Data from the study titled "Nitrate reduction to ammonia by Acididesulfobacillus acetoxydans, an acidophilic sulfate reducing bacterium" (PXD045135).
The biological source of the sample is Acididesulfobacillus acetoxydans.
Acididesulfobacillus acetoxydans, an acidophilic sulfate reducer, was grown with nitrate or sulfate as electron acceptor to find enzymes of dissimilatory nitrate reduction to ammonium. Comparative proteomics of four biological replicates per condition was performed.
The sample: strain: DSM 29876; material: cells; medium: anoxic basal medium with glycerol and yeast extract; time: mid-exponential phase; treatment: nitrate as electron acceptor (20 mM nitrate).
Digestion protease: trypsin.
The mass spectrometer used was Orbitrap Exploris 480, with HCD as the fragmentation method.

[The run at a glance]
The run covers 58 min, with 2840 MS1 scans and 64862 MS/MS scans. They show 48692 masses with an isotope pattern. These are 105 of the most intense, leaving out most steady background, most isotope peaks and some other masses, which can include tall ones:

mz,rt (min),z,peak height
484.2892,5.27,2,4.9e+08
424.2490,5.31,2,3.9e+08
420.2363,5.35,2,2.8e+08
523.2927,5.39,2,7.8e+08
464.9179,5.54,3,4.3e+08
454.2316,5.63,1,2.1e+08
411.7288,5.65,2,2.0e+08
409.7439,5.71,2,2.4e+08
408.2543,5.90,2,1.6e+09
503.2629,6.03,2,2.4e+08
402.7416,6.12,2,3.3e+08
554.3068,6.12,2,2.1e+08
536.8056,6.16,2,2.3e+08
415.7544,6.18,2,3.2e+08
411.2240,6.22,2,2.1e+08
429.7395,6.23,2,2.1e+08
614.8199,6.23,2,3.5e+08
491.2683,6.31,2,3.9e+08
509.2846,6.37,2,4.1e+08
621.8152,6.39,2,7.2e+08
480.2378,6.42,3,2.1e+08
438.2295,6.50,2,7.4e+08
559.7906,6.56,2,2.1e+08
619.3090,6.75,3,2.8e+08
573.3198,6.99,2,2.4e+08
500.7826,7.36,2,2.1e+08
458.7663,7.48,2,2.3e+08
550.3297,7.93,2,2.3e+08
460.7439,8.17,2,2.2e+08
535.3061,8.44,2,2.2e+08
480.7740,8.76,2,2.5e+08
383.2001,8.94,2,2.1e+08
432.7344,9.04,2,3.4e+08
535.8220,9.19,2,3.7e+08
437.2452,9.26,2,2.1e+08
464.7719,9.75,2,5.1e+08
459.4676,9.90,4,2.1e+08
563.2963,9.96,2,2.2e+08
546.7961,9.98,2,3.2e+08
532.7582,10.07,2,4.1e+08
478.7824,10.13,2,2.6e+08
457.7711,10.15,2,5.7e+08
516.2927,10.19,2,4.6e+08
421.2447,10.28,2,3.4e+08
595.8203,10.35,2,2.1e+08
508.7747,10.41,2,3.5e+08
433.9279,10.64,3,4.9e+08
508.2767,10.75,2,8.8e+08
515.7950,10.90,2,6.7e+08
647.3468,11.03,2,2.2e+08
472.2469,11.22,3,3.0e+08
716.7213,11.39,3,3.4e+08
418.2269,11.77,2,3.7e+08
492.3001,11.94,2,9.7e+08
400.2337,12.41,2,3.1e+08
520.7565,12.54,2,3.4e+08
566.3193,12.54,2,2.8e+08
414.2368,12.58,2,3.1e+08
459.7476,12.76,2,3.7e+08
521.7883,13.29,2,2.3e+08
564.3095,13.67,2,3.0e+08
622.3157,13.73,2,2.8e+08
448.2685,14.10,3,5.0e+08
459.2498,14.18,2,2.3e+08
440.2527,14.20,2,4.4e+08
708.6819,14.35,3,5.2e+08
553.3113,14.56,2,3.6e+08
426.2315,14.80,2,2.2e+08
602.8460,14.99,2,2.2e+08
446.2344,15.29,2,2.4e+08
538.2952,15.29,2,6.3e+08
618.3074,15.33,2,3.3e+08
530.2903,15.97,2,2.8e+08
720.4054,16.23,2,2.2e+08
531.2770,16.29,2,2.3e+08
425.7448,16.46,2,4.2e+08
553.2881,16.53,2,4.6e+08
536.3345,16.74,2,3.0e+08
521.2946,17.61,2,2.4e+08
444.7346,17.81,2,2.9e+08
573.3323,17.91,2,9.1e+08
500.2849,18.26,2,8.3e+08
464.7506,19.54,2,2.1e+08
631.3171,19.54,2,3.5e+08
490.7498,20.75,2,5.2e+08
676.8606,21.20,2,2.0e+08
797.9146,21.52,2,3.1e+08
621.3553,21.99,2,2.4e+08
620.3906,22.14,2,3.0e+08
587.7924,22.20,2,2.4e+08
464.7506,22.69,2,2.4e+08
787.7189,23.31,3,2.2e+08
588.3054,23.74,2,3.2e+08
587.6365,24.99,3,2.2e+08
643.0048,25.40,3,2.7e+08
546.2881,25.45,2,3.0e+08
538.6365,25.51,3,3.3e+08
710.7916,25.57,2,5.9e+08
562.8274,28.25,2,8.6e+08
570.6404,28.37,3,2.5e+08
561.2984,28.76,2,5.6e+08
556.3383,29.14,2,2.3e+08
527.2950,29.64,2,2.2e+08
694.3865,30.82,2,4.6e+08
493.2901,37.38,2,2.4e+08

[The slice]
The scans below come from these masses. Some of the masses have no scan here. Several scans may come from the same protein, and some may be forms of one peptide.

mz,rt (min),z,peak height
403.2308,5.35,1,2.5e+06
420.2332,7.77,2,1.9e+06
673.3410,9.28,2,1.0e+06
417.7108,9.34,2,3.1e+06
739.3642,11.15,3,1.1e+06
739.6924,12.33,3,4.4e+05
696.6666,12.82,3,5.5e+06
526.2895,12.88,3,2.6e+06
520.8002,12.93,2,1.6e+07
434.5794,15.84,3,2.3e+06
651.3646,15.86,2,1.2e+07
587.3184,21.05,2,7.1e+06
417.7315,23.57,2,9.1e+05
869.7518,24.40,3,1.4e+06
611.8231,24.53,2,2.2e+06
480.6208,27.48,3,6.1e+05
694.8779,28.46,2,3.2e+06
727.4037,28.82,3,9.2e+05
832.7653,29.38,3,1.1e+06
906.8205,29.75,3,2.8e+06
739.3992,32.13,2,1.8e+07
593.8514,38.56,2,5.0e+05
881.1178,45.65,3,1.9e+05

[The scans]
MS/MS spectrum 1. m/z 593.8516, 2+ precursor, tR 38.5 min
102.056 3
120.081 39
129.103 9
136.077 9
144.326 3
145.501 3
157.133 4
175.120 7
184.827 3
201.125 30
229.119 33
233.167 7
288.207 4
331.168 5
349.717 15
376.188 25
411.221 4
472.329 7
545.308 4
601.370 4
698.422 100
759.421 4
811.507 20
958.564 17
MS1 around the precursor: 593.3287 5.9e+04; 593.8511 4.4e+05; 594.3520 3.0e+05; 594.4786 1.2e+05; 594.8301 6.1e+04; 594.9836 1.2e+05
Explained peaks: y1 (175.120) | y2 (288.207) | y4 (472.329) | y5 (601.370) | y6 (698.422) | y6++ (349.717) | y7 (811.507) | b2 (229.119) | b3 (376.188) | a2 (201.125) | Imm-E (102.056) | Imm-F (120.081)
First choice: DLFLPEAIIR
P(correct): 99%
Source protein: 3'-5' exonuclease DinG (dinG, A0A8S0XBF6)

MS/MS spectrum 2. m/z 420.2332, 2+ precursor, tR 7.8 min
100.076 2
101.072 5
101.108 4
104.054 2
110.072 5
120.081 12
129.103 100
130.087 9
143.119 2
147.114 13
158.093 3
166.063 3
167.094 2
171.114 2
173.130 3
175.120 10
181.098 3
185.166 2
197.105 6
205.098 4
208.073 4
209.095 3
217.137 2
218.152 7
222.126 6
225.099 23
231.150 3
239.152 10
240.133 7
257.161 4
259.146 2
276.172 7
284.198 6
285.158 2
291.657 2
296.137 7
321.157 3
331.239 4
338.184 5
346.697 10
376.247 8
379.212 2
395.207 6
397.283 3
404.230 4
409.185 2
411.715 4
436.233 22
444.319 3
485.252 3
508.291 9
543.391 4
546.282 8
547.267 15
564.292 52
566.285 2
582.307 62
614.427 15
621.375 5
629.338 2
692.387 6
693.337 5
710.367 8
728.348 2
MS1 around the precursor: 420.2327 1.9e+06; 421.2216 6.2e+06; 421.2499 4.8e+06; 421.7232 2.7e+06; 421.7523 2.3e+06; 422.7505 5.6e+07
Explained peaks: y1 (175.120) | y3 (379.212) | y4 (436.233) | y5 (564.292) | y6 (692.387) | y6++ (346.697) | b2 (276.172) | b3 (404.230) | y1-NH3 (158.093) | y5-NH3 (547.267) | y6-NH3++ (338.184) | b2-NH3 (259.146) | b4-H2O++ (222.126) | precursor-NH3++ (411.715) | Imm-Q (101.072) | Imm-K (101.108) | Imm-F (120.081)
First choice: FKQGFGR
P(correct): 99%
Source protein: 3'-5' exonuclease DinG (dinG, A0A8S0XBF6)
Further peaks fit a co-eluting peptide: SHAVLLAK [z=2] - y1 (147.114) | y2 (218.152) | b2 (225.099) | b3 (296.137) | y3 (331.239) | b4 (395.207) | y4 (444.319) | b5 (508.291) | y5 (543.391) | y6 (614.427) | b6 (621.375)

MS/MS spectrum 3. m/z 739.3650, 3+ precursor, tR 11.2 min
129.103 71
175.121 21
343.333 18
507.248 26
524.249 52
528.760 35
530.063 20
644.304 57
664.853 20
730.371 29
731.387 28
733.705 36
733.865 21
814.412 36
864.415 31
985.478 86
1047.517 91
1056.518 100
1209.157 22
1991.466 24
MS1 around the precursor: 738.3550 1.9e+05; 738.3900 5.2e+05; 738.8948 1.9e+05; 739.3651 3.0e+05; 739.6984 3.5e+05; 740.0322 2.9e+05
Explained peaks: y5 (507.248) | y6 (644.304) | y8 (814.412) | y10 (985.478) | y11 (1056.518) | y11++ (528.760) | b10++ (524.249) | y1-H2O (129.103)
First choice: KYIDNANGNGLAGNGLHESGSK
P(correct): 90%
Source protein: Ribonucleoside-diphosphate reductase (DEACI_0682, A0A8S0VVS0)

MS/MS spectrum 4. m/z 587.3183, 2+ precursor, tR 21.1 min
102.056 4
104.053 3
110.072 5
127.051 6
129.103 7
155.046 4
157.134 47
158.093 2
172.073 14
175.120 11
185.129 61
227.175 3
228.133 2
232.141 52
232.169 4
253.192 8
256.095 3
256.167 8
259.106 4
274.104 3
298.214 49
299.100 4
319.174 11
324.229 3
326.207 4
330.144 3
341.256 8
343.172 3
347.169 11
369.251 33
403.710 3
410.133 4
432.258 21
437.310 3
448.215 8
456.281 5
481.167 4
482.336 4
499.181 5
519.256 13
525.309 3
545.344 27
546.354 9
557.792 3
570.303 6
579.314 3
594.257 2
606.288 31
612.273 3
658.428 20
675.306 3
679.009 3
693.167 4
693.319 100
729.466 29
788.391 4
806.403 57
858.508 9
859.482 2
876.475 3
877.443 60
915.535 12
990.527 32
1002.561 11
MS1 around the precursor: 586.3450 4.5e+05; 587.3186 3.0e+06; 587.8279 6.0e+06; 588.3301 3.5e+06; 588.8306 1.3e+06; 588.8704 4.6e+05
Explained peaks: y1 (175.120) | y2 (232.141) | y3 (319.174) | y4 (432.258) | y5 (545.344) | y6 (658.428) | y7 (729.466) | y8 (858.508) | y9 (915.535) | y10 (1002.561) | b2 (172.073) | b3 (259.106) | y1-NH3 (158.093) | b2-NH3 (155.046) | b4-NH3 (299.100) | b6-NH3 (499.181) | int SGE-H2O (256.095) | int SGE (274.104) | int ALL (298.214) | Imm-E (102.056)
First choice: GNSGEALLLSGR
P(correct): 98%
Source protein: Coenzyme A disulfide reductase (DEACI_2816, A0A8S0Y3U5)

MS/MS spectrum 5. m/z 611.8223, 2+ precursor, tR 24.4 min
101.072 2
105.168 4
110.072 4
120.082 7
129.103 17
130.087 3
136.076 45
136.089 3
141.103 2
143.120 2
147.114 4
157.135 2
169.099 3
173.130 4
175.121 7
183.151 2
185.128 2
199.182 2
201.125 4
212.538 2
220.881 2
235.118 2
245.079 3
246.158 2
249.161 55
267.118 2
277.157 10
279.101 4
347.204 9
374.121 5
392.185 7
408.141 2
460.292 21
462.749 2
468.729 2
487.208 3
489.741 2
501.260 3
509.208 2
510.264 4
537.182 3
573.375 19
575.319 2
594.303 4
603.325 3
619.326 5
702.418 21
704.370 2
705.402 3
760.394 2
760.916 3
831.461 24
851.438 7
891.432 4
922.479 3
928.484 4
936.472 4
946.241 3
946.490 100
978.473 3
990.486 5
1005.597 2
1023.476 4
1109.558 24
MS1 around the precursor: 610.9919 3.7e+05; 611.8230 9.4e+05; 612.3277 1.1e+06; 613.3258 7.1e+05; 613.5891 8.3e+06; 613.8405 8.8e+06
Explained peaks: y1 (175.121) | y2 (246.158) | y3 (347.204) | y4 (460.292) | y5 (573.375) | y6 (702.418) | y7 (831.461) | y8 (946.490) | y9 (1109.558) | b2 (277.157) | b3 (392.185) | y8-H2O (928.484) | a2 (249.161) | int DE (245.079) | int YD (279.101) | int DEE (374.121) | int YDE (408.141) | int DEEI (487.208) | int YDEE (537.182) | Imm-Y (136.076)
First choice: LYDEEILTAR
P(correct): 99%
Source protein: Transcriptional regulator CtsR (DEACI_0689, A0A8S0X3F1)

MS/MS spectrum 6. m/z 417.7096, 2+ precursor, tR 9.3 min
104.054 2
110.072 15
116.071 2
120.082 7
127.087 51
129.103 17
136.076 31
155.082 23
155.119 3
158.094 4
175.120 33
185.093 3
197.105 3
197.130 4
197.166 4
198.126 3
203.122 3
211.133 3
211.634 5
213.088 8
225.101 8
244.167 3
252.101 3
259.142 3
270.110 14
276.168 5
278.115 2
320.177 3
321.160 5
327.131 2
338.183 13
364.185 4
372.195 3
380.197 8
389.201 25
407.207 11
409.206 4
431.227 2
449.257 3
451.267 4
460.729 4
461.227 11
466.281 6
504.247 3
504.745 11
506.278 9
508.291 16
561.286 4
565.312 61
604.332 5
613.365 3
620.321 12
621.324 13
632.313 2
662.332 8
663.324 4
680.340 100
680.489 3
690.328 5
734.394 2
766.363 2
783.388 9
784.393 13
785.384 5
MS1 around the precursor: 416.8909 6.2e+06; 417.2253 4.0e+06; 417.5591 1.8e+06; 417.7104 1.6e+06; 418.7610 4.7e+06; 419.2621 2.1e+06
Explained peaks: y1 (175.120) | y2 (338.183) | y3 (451.267) | y4 (508.291) | y5 (565.312) | y6 (680.340) | y7++ (389.201) | b2 (155.082) | b3 (270.110) | b4 (327.131) | y1-NH3 (158.094) | y2-NH3 (321.160) | y6-H2O (662.332) | y7-H2O++ (380.197) | b3-H2O (252.101) | a2 (127.087) | int PD-CO (185.093) | int PD (213.088) | Imm-Y (136.076)
First choice: GPDGGIYR
P(correct): 99%
Source protein: Coenzyme A disulfide reductase (DEACI_2816, A0A8S0Y3U5)
Further peaks fit a co-eluting peptide: KLSHYNVMTR [z=3] - y2 (276.168) | y3 (407.207) | b4 (466.281) | y4 (506.278) | y5 (620.321) | y6 (783.388)

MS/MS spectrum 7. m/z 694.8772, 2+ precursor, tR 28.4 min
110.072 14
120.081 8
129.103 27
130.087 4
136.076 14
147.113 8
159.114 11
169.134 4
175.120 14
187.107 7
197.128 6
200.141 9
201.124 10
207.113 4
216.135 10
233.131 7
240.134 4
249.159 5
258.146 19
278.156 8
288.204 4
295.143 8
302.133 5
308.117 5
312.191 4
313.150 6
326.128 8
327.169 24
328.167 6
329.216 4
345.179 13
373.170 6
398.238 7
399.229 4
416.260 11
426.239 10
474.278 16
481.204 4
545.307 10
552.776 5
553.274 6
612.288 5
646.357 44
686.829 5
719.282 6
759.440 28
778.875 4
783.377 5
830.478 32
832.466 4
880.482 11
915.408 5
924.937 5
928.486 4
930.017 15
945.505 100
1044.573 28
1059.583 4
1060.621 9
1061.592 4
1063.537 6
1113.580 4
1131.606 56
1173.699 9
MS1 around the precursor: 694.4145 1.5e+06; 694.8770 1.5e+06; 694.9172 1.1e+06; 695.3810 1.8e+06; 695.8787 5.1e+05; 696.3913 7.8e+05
Explained peaks: y1 (175.120) | y2 (288.204) | y3 (416.260) | y4 (545.307) | y5 (646.357) | y6 (759.440) | y7 (830.478) | y8 (945.505) | y9 (1044.573) | y10 (1131.606) | b3 (258.146) | b4 (345.179) | y8-NH3 (928.486) | b3-H2O (240.134) | b4-H2O (327.169) | b5-H2O (426.239) | int SV-CO (159.114) | int SV (187.107) | int IS (201.124) | int VDAI (399.229)
First choice: SGISVDAITEQIR
P(correct): 99%
Source protein: Ribonucleoside-diphosphate reductase (DEACI_0682, A0A8S0VVS0)

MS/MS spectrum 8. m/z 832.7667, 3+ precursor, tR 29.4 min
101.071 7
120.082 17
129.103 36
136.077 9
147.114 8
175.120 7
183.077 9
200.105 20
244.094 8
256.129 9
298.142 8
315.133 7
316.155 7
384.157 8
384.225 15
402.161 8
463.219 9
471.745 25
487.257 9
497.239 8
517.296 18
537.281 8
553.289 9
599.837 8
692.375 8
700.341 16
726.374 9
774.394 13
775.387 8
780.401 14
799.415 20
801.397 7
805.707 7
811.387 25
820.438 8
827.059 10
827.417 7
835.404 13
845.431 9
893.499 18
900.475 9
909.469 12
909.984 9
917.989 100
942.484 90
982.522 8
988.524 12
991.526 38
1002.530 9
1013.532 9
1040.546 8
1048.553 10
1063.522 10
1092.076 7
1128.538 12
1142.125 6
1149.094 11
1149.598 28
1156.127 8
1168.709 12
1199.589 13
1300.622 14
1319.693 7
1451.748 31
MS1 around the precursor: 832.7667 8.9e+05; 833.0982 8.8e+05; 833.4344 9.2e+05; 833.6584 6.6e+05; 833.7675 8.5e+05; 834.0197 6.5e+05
Explained peaks: y1 (175.120) | y4 (517.296) | y7 (774.394) | y8 (845.431) | y9 (942.484) | y9++ (471.745) | y14 (1451.748) | y14++ (726.374) | y18++ (917.989) | y19++ (991.526) | y22++ (1149.094) | b2 (200.105) | b3 (315.133) | b4 (402.161) | y8-H2O (827.417) | y18-NH3++ (909.469) | y19-H2O++ (982.522) | b2-NH3 (183.077) | b4-H2O (384.157) | b5-H2O (497.239) | int QD (244.094) | int PGT (256.129) | int DSL-H2O (298.142) | int DSL (316.155) | int PGTK (384.225) | int DSLF (463.219) | Imm-Q (101.071) | Imm-F (120.082) | y22++ isotope (1149.598)
First choice: AQDSLFPGTKPQGNIPAAADWVGR
P(correct): 90%
Source protein: 3'-5' exonuclease DinG (dinG, A0A8S0XBF6)
Further peaks fit a co-eluting peptide: KGIKFQNGDPLTADDVVYTFNR [z=3] - y4 (537.281) | y5 (700.341) | y6 (799.415) | b9 (988.524) | y9 (1128.538) | y11 (1300.622)

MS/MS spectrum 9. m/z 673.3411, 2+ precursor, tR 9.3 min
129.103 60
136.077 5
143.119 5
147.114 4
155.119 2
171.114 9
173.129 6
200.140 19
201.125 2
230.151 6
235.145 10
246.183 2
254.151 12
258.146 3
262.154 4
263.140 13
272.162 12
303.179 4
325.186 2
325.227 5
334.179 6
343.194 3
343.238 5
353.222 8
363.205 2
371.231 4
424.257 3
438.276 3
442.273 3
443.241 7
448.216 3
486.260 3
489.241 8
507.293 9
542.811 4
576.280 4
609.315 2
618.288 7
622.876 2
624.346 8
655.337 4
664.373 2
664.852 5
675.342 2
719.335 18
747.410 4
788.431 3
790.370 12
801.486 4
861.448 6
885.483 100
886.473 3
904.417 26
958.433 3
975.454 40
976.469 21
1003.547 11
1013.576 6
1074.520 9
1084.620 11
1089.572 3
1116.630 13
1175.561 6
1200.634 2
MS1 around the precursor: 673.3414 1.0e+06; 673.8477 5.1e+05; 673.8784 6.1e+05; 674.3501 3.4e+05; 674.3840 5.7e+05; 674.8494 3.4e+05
Explained peaks: y3 (303.179) | y5 (489.241) | y6 (618.288) | y7 (719.335) | y8 (790.370) | y9 (904.417) | y10 (975.454) | y11 (1074.520) | y12 (1175.561) | b2 (171.114) | b3 (272.162) | b4 (371.231) | b5 (442.273) | y10-NH3 (958.433) | b3-H2O (254.151) | b4-H2O (353.222) | b5-H2O (424.257) | a2 (143.119) | a4 (343.238)
First choice: VATVANATEGEAGR
P(correct): 99%
Source protein: Invasin/intimin cell-adhesion (DEACI_1512, A0A8S0W872)
Further peaks fit a co-eluting peptide: VYAKPLVQGESR [z=2] - y2 (262.154) | b2 (263.140) | b3 (334.179) | y4 (448.216) | y5 (576.280) | y6 (675.342) | y7 (788.431) | y8 (885.483) | y9 (1013.576) | y10 (1084.620)

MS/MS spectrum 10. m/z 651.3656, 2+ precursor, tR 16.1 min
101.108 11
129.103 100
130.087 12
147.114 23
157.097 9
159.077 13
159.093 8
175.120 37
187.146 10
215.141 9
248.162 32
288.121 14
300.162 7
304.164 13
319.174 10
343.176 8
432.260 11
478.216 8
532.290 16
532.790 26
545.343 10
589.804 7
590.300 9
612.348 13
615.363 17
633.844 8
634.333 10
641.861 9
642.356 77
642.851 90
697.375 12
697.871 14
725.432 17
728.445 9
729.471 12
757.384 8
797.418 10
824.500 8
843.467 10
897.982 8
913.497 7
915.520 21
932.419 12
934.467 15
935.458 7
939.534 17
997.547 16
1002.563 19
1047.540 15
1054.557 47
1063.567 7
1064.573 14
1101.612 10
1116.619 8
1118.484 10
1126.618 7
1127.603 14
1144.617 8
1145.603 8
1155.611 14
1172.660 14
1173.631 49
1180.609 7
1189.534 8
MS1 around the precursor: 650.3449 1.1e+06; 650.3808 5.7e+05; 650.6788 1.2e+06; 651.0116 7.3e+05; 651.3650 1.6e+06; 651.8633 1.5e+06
Compared with scan 4, this peptide measures about 128.09 Da heavier. Shared peaks include that scan's y1, y3, y4, y5, y7, y9 and y10. Shifted by that mass: that scan's b2 to 300.162 (b3 here).
Explained peaks: y1 (175.120) | y3 (319.174) | y4 (432.260) | y5 (545.343) | y7 (729.471) | y9 (915.520) | y10 (1002.563) | y11 (1116.619) | y12 (1173.631) | b3 (300.162) | b8 (757.384) | b12 (1127.603) | y12-H2O (1155.611) | a1 (101.108) | precursor-H2O++ (642.356) | precursor-NH3++ (642.851)
First choice: KGNSGEALLLSGR
P(correct): 99%
Source protein: Coenzyme A disulfide reductase (DEACI_2816, A0A8S0Y3U5)
Further peaks fit a co-eluting peptide: RADGIVLVDDTK [z=2] - y1 (147.114) | y2 (248.162) | b3 (343.176) | y4 (478.216) | b6 (612.348) | b7 (725.432) | b8 (824.500) | b9 (939.534) | b10 (1054.557) | y11 (1145.603)

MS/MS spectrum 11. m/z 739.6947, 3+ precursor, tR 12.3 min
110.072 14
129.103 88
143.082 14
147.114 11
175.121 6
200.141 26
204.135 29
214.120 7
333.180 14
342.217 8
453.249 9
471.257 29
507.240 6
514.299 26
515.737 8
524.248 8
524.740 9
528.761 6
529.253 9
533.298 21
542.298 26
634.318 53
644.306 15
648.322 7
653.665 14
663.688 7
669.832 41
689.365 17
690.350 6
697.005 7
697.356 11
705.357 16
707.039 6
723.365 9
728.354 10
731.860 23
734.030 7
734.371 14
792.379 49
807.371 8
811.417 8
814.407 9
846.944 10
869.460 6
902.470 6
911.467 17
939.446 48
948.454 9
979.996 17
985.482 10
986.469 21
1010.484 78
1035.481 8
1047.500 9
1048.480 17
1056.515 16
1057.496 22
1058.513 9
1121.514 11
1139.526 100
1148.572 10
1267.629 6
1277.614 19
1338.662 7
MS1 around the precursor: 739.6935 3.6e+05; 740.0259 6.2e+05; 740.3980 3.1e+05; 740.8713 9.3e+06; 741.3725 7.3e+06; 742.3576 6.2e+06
Explained peaks: y1 (147.114) | y5 (507.240) | y6 (644.306) | y8 (814.407) | y10 (986.469) | y11 (1057.496) | y11++ (529.253) | y17++ (792.379) | b5 (634.318) | b6 (705.357) | b10 (1047.500) | b10++ (524.248) | y1-H2O (129.103) | b10-NH3++ (515.737) | precursor-NH3+++ (734.030) | Imm-H (110.072) | precursor-NH3+++ isotope (734.371)
First choice: KYIDNANGNGLAGN[+0.9840]GLHESGSK
P(correct): 45%
Alternative assignments: KYIDNAN[+0.9840]GNGLAGNGLHESGSK 20%; KYIDNANGN[+0.9840]GLAGNGLHESGSK 20%; none of these 15%
The peaks do not settle the modification site.
Source protein: Ribonucleoside-diphosphate reductase (DEACI_0682, A0A8S0VVS0)

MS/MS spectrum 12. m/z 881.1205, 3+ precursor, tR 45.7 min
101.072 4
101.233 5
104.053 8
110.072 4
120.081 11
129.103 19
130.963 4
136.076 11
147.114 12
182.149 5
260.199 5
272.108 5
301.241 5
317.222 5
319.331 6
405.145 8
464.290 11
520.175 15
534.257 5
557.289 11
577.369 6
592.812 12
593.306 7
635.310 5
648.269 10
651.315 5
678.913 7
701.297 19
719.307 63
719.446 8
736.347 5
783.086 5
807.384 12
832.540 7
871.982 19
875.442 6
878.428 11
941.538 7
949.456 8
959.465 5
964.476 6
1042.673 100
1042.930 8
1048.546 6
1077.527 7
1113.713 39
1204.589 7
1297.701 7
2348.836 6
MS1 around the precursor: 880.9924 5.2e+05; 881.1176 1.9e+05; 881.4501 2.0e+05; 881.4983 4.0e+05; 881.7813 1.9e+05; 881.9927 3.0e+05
Explained peaks: y1 (147.114) | y5 (534.257) | y6 (635.310) | y7 (736.347) | y8 (807.384) | y9 (878.428) | y10 (949.456) | b12 (1204.589) | y1-H2O (129.103) | y7-NH3 (719.307) | b10-H2O (959.465) | precursor-NH3+++ (875.442) | Imm-Q (101.072) | Imm-F (120.081) | Imm-Y (136.076)
First choice: AYNGTQGTAIVQIFDLAAATTGSNEK
P(correct): 90%
Source protein: Coenzyme A disulfide reductase (DEACI_2816, A0A8S0Y3U5)

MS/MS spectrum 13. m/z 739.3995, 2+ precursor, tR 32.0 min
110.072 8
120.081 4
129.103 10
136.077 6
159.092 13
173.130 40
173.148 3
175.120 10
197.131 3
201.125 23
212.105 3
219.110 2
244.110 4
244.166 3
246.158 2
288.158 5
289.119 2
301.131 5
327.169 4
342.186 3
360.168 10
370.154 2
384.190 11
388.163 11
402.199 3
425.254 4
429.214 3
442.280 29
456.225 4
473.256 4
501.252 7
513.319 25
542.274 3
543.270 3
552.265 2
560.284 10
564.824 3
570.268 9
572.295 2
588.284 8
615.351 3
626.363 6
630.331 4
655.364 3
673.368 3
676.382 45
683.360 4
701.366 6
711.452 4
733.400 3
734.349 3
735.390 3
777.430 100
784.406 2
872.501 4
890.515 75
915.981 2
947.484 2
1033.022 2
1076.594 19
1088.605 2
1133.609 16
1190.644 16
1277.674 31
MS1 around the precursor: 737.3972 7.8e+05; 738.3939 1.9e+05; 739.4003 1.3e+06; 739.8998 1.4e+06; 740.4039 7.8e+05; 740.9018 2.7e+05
Explained peaks: y1 (175.120) | y2 (246.158) | y4 (442.280) | y5 (513.319) | y6 (676.382) | y7 (777.430) | y8 (890.515) | y9 (1076.594) | y10 (1133.609) | y11 (1190.644) | y12 (1277.674) | b2 (201.125) | b3 (288.158) | b5 (402.199) | b6 (588.284) | b7 (701.366) | y4-NH3 (425.254) | y8-H2O (872.501) | y12-H2O++ (630.331) | b4-H2O (327.169) | b5-H2O (384.190) | b6-H2O (570.268) | b7-H2O (683.360) | b8-H2O (784.406) | a2 (173.130) | a6 (560.284) | a7 (673.368) | int PV (197.131) | int GW (244.110) | int GGW (301.131) | int SGGW (388.163) | Imm-Y (136.077) | Imm-W (159.092)
First choice: SLSGGWLTYAPVAR
P(correct): 99%
Source protein: Coenzyme A disulfide reductase (DEACI_2816, A0A8S0Y3U5)

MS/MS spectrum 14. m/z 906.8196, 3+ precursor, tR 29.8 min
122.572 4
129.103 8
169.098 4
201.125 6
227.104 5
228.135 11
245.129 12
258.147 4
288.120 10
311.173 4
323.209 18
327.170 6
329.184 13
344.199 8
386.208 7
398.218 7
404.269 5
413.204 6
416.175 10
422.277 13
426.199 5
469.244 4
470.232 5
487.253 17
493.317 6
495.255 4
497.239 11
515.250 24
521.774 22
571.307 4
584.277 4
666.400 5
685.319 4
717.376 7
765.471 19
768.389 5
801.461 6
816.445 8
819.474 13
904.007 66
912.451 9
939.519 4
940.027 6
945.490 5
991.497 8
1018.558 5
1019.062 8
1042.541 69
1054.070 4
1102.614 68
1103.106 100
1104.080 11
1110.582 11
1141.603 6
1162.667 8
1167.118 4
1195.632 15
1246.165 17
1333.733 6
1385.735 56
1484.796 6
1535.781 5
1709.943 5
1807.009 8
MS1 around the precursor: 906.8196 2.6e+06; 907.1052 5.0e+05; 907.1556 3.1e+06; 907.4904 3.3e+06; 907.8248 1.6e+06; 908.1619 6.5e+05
Explained peaks: y6 (717.376) | y7 (816.445) | y8 (945.490) | y9 (1042.541) | y9++ (521.774) | y10 (1141.603) | y10++ (571.307) | y12 (1385.735) | y13 (1484.796) | y15 (1709.943) | y16 (1807.009) | y16++ (904.007) | y17++ (939.519) | y19++ (1018.558) | y20++ (1054.070) | y21++ (1102.614) | y22++ (1167.118) | y23++ (1195.632) | y24++ (1246.165) | b3 (228.135) | b4 (329.184) | b5 (386.208) | b6 (515.250) | b11 (912.451) | b15 (1333.733) | b4-H2O (311.173) | b6-H2O (497.239) | b12-H2O (991.497) | a6 (487.253) | int PA (169.098) | int VT (201.125) | int EP (227.104) | int PF (245.129) | int GVT (258.147) | int TGE (288.120) | int PPK (323.209) | int PASA (327.170) | int VPF (344.199) | int PPKV (422.277) | int PPKVPF (666.400) | y17++ isotope (940.027) | y19++ isotope (1019.062) | y21++ isotope (1103.106)
First choice: AGVTGEPASAAPPKVPFVPEVNTVMPR
P(correct): 99%
Source protein: Ribonucleoside-diphosphate reductase (DEACI_0682, A0A8S0VVS0)

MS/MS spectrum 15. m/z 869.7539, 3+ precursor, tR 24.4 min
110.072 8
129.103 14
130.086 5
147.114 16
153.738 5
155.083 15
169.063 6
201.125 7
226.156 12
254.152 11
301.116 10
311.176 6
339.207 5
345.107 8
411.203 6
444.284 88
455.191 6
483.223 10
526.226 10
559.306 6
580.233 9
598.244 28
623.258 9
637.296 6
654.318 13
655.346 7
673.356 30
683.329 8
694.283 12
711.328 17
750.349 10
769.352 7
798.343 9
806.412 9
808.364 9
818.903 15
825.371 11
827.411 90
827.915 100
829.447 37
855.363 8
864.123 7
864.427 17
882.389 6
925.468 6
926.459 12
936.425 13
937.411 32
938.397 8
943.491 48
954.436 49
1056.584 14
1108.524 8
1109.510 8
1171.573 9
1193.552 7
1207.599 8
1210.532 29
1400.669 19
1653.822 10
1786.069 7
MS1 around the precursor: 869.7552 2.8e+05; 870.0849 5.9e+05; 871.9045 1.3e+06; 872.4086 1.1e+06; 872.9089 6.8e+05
Explained peaks: y1 (147.114) | y4 (444.284) | y5 (559.306) | y6 (673.356) | y8 (829.447) | y9 (943.491) | y10 (1056.584) | y14 (1400.669) | y17 (1653.822) | y17++ (827.411) | b3 (301.116) | b6 (526.226) | b9 (798.343) | b10 (855.363) | b11 (954.436) | b13 (1108.524) | y1-H2O (129.103) | y1-NH3 (130.086) | y6-H2O (655.346) | y9-H2O (925.468) | y9-NH3 (926.459) | y17-NH3++ (818.903) | b2-NH3 (169.063) | b8-NH3 (694.283) | b11-H2O (936.425) | b11-NH3 (937.411) | int PG (155.083) | int SL (201.125) | int GVP (254.152) | int GVPG (311.176) | int GGDD (345.107) | int PAGNA (411.203) | int PGVGGD (483.223) | y17++ isotope (827.915)
First choice: GQDPAGNASGVPGVGGDDLNGVNDPSLK
P(correct): 99%
Source protein: Ribonucleoside-diphosphate reductase (DEACI_0682, A0A8S0VVS0)

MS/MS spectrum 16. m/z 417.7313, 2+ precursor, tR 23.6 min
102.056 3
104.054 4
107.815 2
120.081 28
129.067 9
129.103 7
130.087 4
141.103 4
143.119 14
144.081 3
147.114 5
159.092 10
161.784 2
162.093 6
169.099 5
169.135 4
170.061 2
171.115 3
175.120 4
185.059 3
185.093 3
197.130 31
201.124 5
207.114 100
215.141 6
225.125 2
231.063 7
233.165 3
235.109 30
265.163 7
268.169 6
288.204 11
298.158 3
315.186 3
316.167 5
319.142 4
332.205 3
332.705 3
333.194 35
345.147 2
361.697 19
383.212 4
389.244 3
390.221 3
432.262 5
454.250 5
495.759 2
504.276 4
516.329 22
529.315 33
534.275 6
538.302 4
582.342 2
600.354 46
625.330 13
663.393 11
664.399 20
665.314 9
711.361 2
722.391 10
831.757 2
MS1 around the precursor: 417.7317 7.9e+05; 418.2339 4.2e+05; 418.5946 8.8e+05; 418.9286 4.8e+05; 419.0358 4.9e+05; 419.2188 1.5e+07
Explained peaks: y1 (147.114) | y2 (333.194) | y3 (432.262) | y4 (529.315) | y4++ (265.163) | y5 (600.354) | b2 (235.109) | y1-H2O (129.103) | y1-NH3 (130.087) | y2-H2O (315.186) | y2-NH3 (316.167) | a2 (207.114) | int AP-CO (141.103) | int AP (169.099) | int PV-CO (169.135) | int PV (197.130) | int APV (268.169) | int PVW (383.212) | int APVW (454.250) | Imm-F (120.081) | Imm-W (159.092)
First choice: SFAPVWK
P(correct): 99%
Source protein: 3'-5' exonuclease DinG (dinG, A0A8S0XBF6)

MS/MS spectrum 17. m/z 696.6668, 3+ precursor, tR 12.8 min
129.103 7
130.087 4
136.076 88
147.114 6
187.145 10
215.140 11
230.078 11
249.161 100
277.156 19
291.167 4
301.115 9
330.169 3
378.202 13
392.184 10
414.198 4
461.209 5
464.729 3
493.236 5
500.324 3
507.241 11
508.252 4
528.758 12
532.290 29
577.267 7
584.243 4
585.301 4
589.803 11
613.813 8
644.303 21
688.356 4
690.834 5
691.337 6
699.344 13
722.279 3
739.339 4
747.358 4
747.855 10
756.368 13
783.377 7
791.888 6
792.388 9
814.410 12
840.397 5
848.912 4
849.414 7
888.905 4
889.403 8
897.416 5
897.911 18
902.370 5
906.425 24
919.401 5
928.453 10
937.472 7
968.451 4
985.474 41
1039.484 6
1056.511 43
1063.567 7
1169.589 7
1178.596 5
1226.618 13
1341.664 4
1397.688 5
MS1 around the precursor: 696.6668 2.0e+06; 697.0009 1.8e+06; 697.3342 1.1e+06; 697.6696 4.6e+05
Against scan 3, the neutral mass is about 128.09 Da lighter. Shared peaks include scan 3's y5, y6, y8, y10, y11 and y11++.
Explained peaks: y1 (147.114) | y3 (291.167) | y4 (378.202) | y5 (507.241) | y6 (644.303) | y8 (814.410) | y9 (928.453) | y9++ (464.729) | y10 (985.474) | y10++ (493.236) | y11 (1056.511) | y11++ (528.758) | y12 (1169.589) | y12++ (585.301) | y13 (1226.618) | y13++ (613.813) | y15 (1397.688) | y15++ (699.344) | y16++ (756.368) | y17++ (791.888) | y18++ (848.912) | y19++ (906.425) | b2 (277.156) | b3 (392.184) | b5 (577.267) | b9 (919.401) | y1-H2O (129.103) | y1-NH3 (130.087) | y10-NH3 (968.451) | y11-NH3 (1039.484) | y15-NH3++ (690.834) | y16-H2O++ (747.358) | y16-NH3++ (747.855) | y17-NH3++ (783.377) | y18-NH3++ (840.397) | y19-H2O++ (897.416) | y19-NH3++ (897.911) | b9-NH3 (902.370) | a2 (249.161) | int DN (230.078) | int DNA (301.115) | int IDNA (414.198) | Imm-Y (136.076) | y15-NH3++ isotope (691.337) | y17++ isotope (792.388) | y18++ isotope (849.414)
First choice: YIDNANGNGLAGNGLHESGSK
P(correct): 99%
Source protein: Ribonucleoside-diphosphate reductase (DEACI_0682, A0A8S0VVS0)

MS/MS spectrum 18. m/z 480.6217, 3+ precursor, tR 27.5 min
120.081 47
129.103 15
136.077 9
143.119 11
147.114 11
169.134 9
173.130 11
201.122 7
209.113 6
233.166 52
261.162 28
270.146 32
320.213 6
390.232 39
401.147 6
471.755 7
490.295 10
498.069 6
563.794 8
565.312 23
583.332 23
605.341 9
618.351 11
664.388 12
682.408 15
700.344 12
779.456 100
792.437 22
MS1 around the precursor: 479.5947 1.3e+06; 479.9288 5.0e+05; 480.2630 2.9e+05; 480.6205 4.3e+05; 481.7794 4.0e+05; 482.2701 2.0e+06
Explained peaks: y5 (583.332) | y6 (682.408) | y7 (779.456) | y7++ (390.232) | y9++ (490.295) | b2 (261.162) | y5-H2O (565.312) | y6-H2O (664.388) | a2 (233.166) | Imm-F (120.081)
First choice: LFLSSLPVATHVR
P(correct): 90%
Source protein: 3'-5' exonuclease DinG (dinG, A0A8S0XBF6)

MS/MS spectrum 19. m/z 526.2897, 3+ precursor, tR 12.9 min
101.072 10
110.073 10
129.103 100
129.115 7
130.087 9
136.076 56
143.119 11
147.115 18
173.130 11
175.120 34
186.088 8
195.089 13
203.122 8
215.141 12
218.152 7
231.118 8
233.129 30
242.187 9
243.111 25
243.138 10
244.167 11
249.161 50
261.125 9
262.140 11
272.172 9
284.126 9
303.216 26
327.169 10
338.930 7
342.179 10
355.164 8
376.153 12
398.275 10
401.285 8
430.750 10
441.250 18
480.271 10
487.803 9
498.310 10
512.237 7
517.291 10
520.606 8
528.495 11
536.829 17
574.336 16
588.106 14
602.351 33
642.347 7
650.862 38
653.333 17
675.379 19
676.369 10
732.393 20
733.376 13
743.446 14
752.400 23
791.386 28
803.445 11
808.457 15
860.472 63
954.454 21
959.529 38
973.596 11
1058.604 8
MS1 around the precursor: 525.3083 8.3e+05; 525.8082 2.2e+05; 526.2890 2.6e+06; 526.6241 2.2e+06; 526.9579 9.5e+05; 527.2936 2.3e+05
Explained peaks: y1 (175.120) | y2 (303.216) | y5 (574.336) | y6 (675.379) | y7 (803.445) | y8 (860.472) | y9 (959.529) | y9++ (480.271) | y10 (1058.604) | y13++ (650.862) | y14++ (732.393) | y13-NH3++ (642.347) | a2 (249.161) | precursor-NH3+++ (520.606) | int GGQ (243.111) | int GGQV (342.179) | Imm-Q (101.072) | Imm-R (129.115) | Imm-Y (136.076)
First choice: LYGGQVVGQTGVDKR
P(correct): 99%
Source protein: Coenzyme A disulfide reductase (DEACI_2816, A0A8S0Y3U5)

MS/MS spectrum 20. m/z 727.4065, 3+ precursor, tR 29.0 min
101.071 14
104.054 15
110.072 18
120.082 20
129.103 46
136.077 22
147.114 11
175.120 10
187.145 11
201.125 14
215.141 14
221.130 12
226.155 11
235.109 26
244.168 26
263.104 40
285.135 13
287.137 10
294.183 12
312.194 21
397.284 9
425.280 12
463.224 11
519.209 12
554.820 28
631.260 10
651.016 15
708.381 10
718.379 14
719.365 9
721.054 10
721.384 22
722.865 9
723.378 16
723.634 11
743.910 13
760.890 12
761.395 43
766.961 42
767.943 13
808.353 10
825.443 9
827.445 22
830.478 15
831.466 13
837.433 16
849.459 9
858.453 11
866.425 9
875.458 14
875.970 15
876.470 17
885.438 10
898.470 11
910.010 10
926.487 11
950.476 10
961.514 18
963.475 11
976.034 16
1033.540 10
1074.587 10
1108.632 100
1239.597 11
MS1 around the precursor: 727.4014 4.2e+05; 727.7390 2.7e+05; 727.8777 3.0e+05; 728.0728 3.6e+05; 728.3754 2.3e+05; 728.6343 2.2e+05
Explained peaks: y1 (175.120) | y8 (827.445) | y9 (898.470) | y11 (1108.632) | y11++ (554.820) | y15++ (766.961) | y18++ (910.010) | b2 (263.104) | b4 (463.224) | b6-NH3 (631.260) | a2 (235.109) | precursor-H2O+++ (721.384) | int TGQ (287.137) | int PTL-H2O (294.183) | int PTL (312.194) | int PTLI (425.280) | Imm-Q (101.071) | Imm-F (120.082)
First choice: DFVTGQPTLIPLAGPANKQGR
P(correct): 90%
Source protein: Coenzyme A disulfide reductase (DEACI_2816, A0A8S0Y3U5)

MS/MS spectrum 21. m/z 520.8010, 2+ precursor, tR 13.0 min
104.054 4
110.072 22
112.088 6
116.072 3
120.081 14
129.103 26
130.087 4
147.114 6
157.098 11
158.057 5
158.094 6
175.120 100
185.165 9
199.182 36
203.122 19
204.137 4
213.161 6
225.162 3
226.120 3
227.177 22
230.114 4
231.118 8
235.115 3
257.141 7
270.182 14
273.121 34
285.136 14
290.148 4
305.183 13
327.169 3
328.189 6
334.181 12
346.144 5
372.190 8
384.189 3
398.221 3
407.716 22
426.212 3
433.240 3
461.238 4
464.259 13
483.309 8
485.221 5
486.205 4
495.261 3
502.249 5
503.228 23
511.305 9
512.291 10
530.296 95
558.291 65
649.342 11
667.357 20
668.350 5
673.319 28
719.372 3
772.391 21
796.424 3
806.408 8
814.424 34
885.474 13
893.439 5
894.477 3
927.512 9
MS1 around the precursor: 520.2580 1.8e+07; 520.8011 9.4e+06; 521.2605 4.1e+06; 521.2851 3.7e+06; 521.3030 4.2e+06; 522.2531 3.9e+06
Explained peaks: y1 (147.114) | y2 (204.137) | y3 (305.183) | y4 (433.240) | y5 (530.296) | y6 (667.357) | y6++ (334.181) | y7 (814.424) | y7++ (407.716) | y8 (927.512) | y8++ (464.259) | b2 (227.177) | b4 (511.305) | y1-H2O (129.103) | y1-NH3 (130.087) | y5-NH3++ (257.141) | y6-H2O (649.342) | a2 (199.182) | a4 (483.309) | precursor-NH3++ (512.291) | int PQ (226.120) | int QT (230.114) | int FH (285.136) | int PQT (327.169) | int PQTG (384.189) | int LFH (398.221) | Imm-H (110.072) | Imm-F (120.081)
First choice: LLFHPQTGK
P(correct): 99%
Source protein: Coenzyme A disulfide reductase (DEACI_2816, A0A8S0Y3U5)
Further peaks fit a co-eluting peptide: GVLVDPGGEAK [z=2] - b2 (157.098) | b3 (270.182) | y5 (461.238) | y6 (558.291) | y7 (673.319) | y8 (772.391) | y9 (885.474)

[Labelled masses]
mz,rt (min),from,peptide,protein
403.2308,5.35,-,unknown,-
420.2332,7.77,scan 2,FKQGFGR,dinG
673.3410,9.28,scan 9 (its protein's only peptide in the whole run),VATVANATEGEAGR,Invasin/intimin cell-adhesion (A0A8S0W872) (rests on one peptide)
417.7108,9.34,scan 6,GPDGGIYR,Coenzyme A disulfide reductase (A0A8S0Y3U5)
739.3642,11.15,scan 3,KYIDNANGNGLAGNGLHESGSK,Ribonucleoside-diphosphate reductase (A0A8S0VVS0)
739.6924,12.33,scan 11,KYIDNANGNGLAGN[+0.9840]GLHESGSK (site uncertain),Ribonucleoside-diphosphate reductase (A0A8S0VVS0)
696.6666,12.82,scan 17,YIDNANGNGLAGNGLHESGSK,Ribonucleoside-diphosphate reductase (A0A8S0VVS0)
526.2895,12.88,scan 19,LYGGQVVGQTGVDKR,Coenzyme A disulfide reductase (A0A8S0Y3U5)
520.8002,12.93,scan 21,LLFHPQTGK,Coenzyme A disulfide reductase (A0A8S0Y3U5)
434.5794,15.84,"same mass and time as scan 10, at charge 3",KGNSGEALLLSGR,Coenzyme A disulfide reductase (A0A8S0Y3U5)
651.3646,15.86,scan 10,KGNSGEALLLSGR,Coenzyme A disulfide reductase (A0A8S0Y3U5)
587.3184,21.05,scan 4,GNSGEALLLSGR,Coenzyme A disulfide reductase (A0A8S0Y3U5)
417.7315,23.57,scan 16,SFAPVWK,dinG
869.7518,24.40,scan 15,GQDPAGNASGVPGVGGDDLNGVNDPSLK,Ribonucleoside-diphosphate reductase (A0A8S0VVS0)
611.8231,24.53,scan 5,LYDEEILTAR,Transcriptional regulator CtsR (A0A8S0X3F1)
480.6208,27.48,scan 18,LFLSSLPVATHVR,dinG
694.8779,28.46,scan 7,SGISVDAITEQIR,Ribonucleoside-diphosphate reductase (A0A8S0VVS0)
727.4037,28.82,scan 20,DFVTGQPTLIPLAGPANKQGR,Coenzyme A disulfide reductase (A0A8S0Y3U5)
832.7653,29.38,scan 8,AQDSLFPGTKPQGNIPAAADWVGR,dinG
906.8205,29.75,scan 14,AGVTGEPASAAPPKVPFVPEVNTVMPR,Ribonucleoside-diphosphate reductase (A0A8S0VVS0)
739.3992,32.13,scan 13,SLSGGWLTYAPVAR,Coenzyme A disulfide reductase (A0A8S0Y3U5)
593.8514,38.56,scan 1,DLFLPEAIIR,dinG
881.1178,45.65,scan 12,AYNGTQGTAIVQIFDLAAATTGSNEK,Coenzyme A disulfide reductase (A0A8S0Y3U5)

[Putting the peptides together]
- Scans 1, 2, 8, 16 and 18: 5 peptides of 3'-5' exonuclease DinG (dinG, A0A8S0XBF6). These scans cover residues 209-232, 633-639, 842-858 and 884-896 of its 932 residues.
- Scans 3, 7, 11, 14, 15 and 17: 5 peptides of Ribonucleoside-diphosphate reductase (DEACI_0682, A0A8S0VVS0). These scans cover residues 969-995, 1056-1068 and 1096-1145 of its 1198 residues.
- Scans 4, 6, 10, 12, 13, 19, 20 and 21: 8 peptides of Coenzyme A disulfide reductase (DEACI_2816, A0A8S0Y3U5). These scans cover residues 97-104, 222-234, 291-311, 323-348, 381-404 and 537-550 of its 561 residues.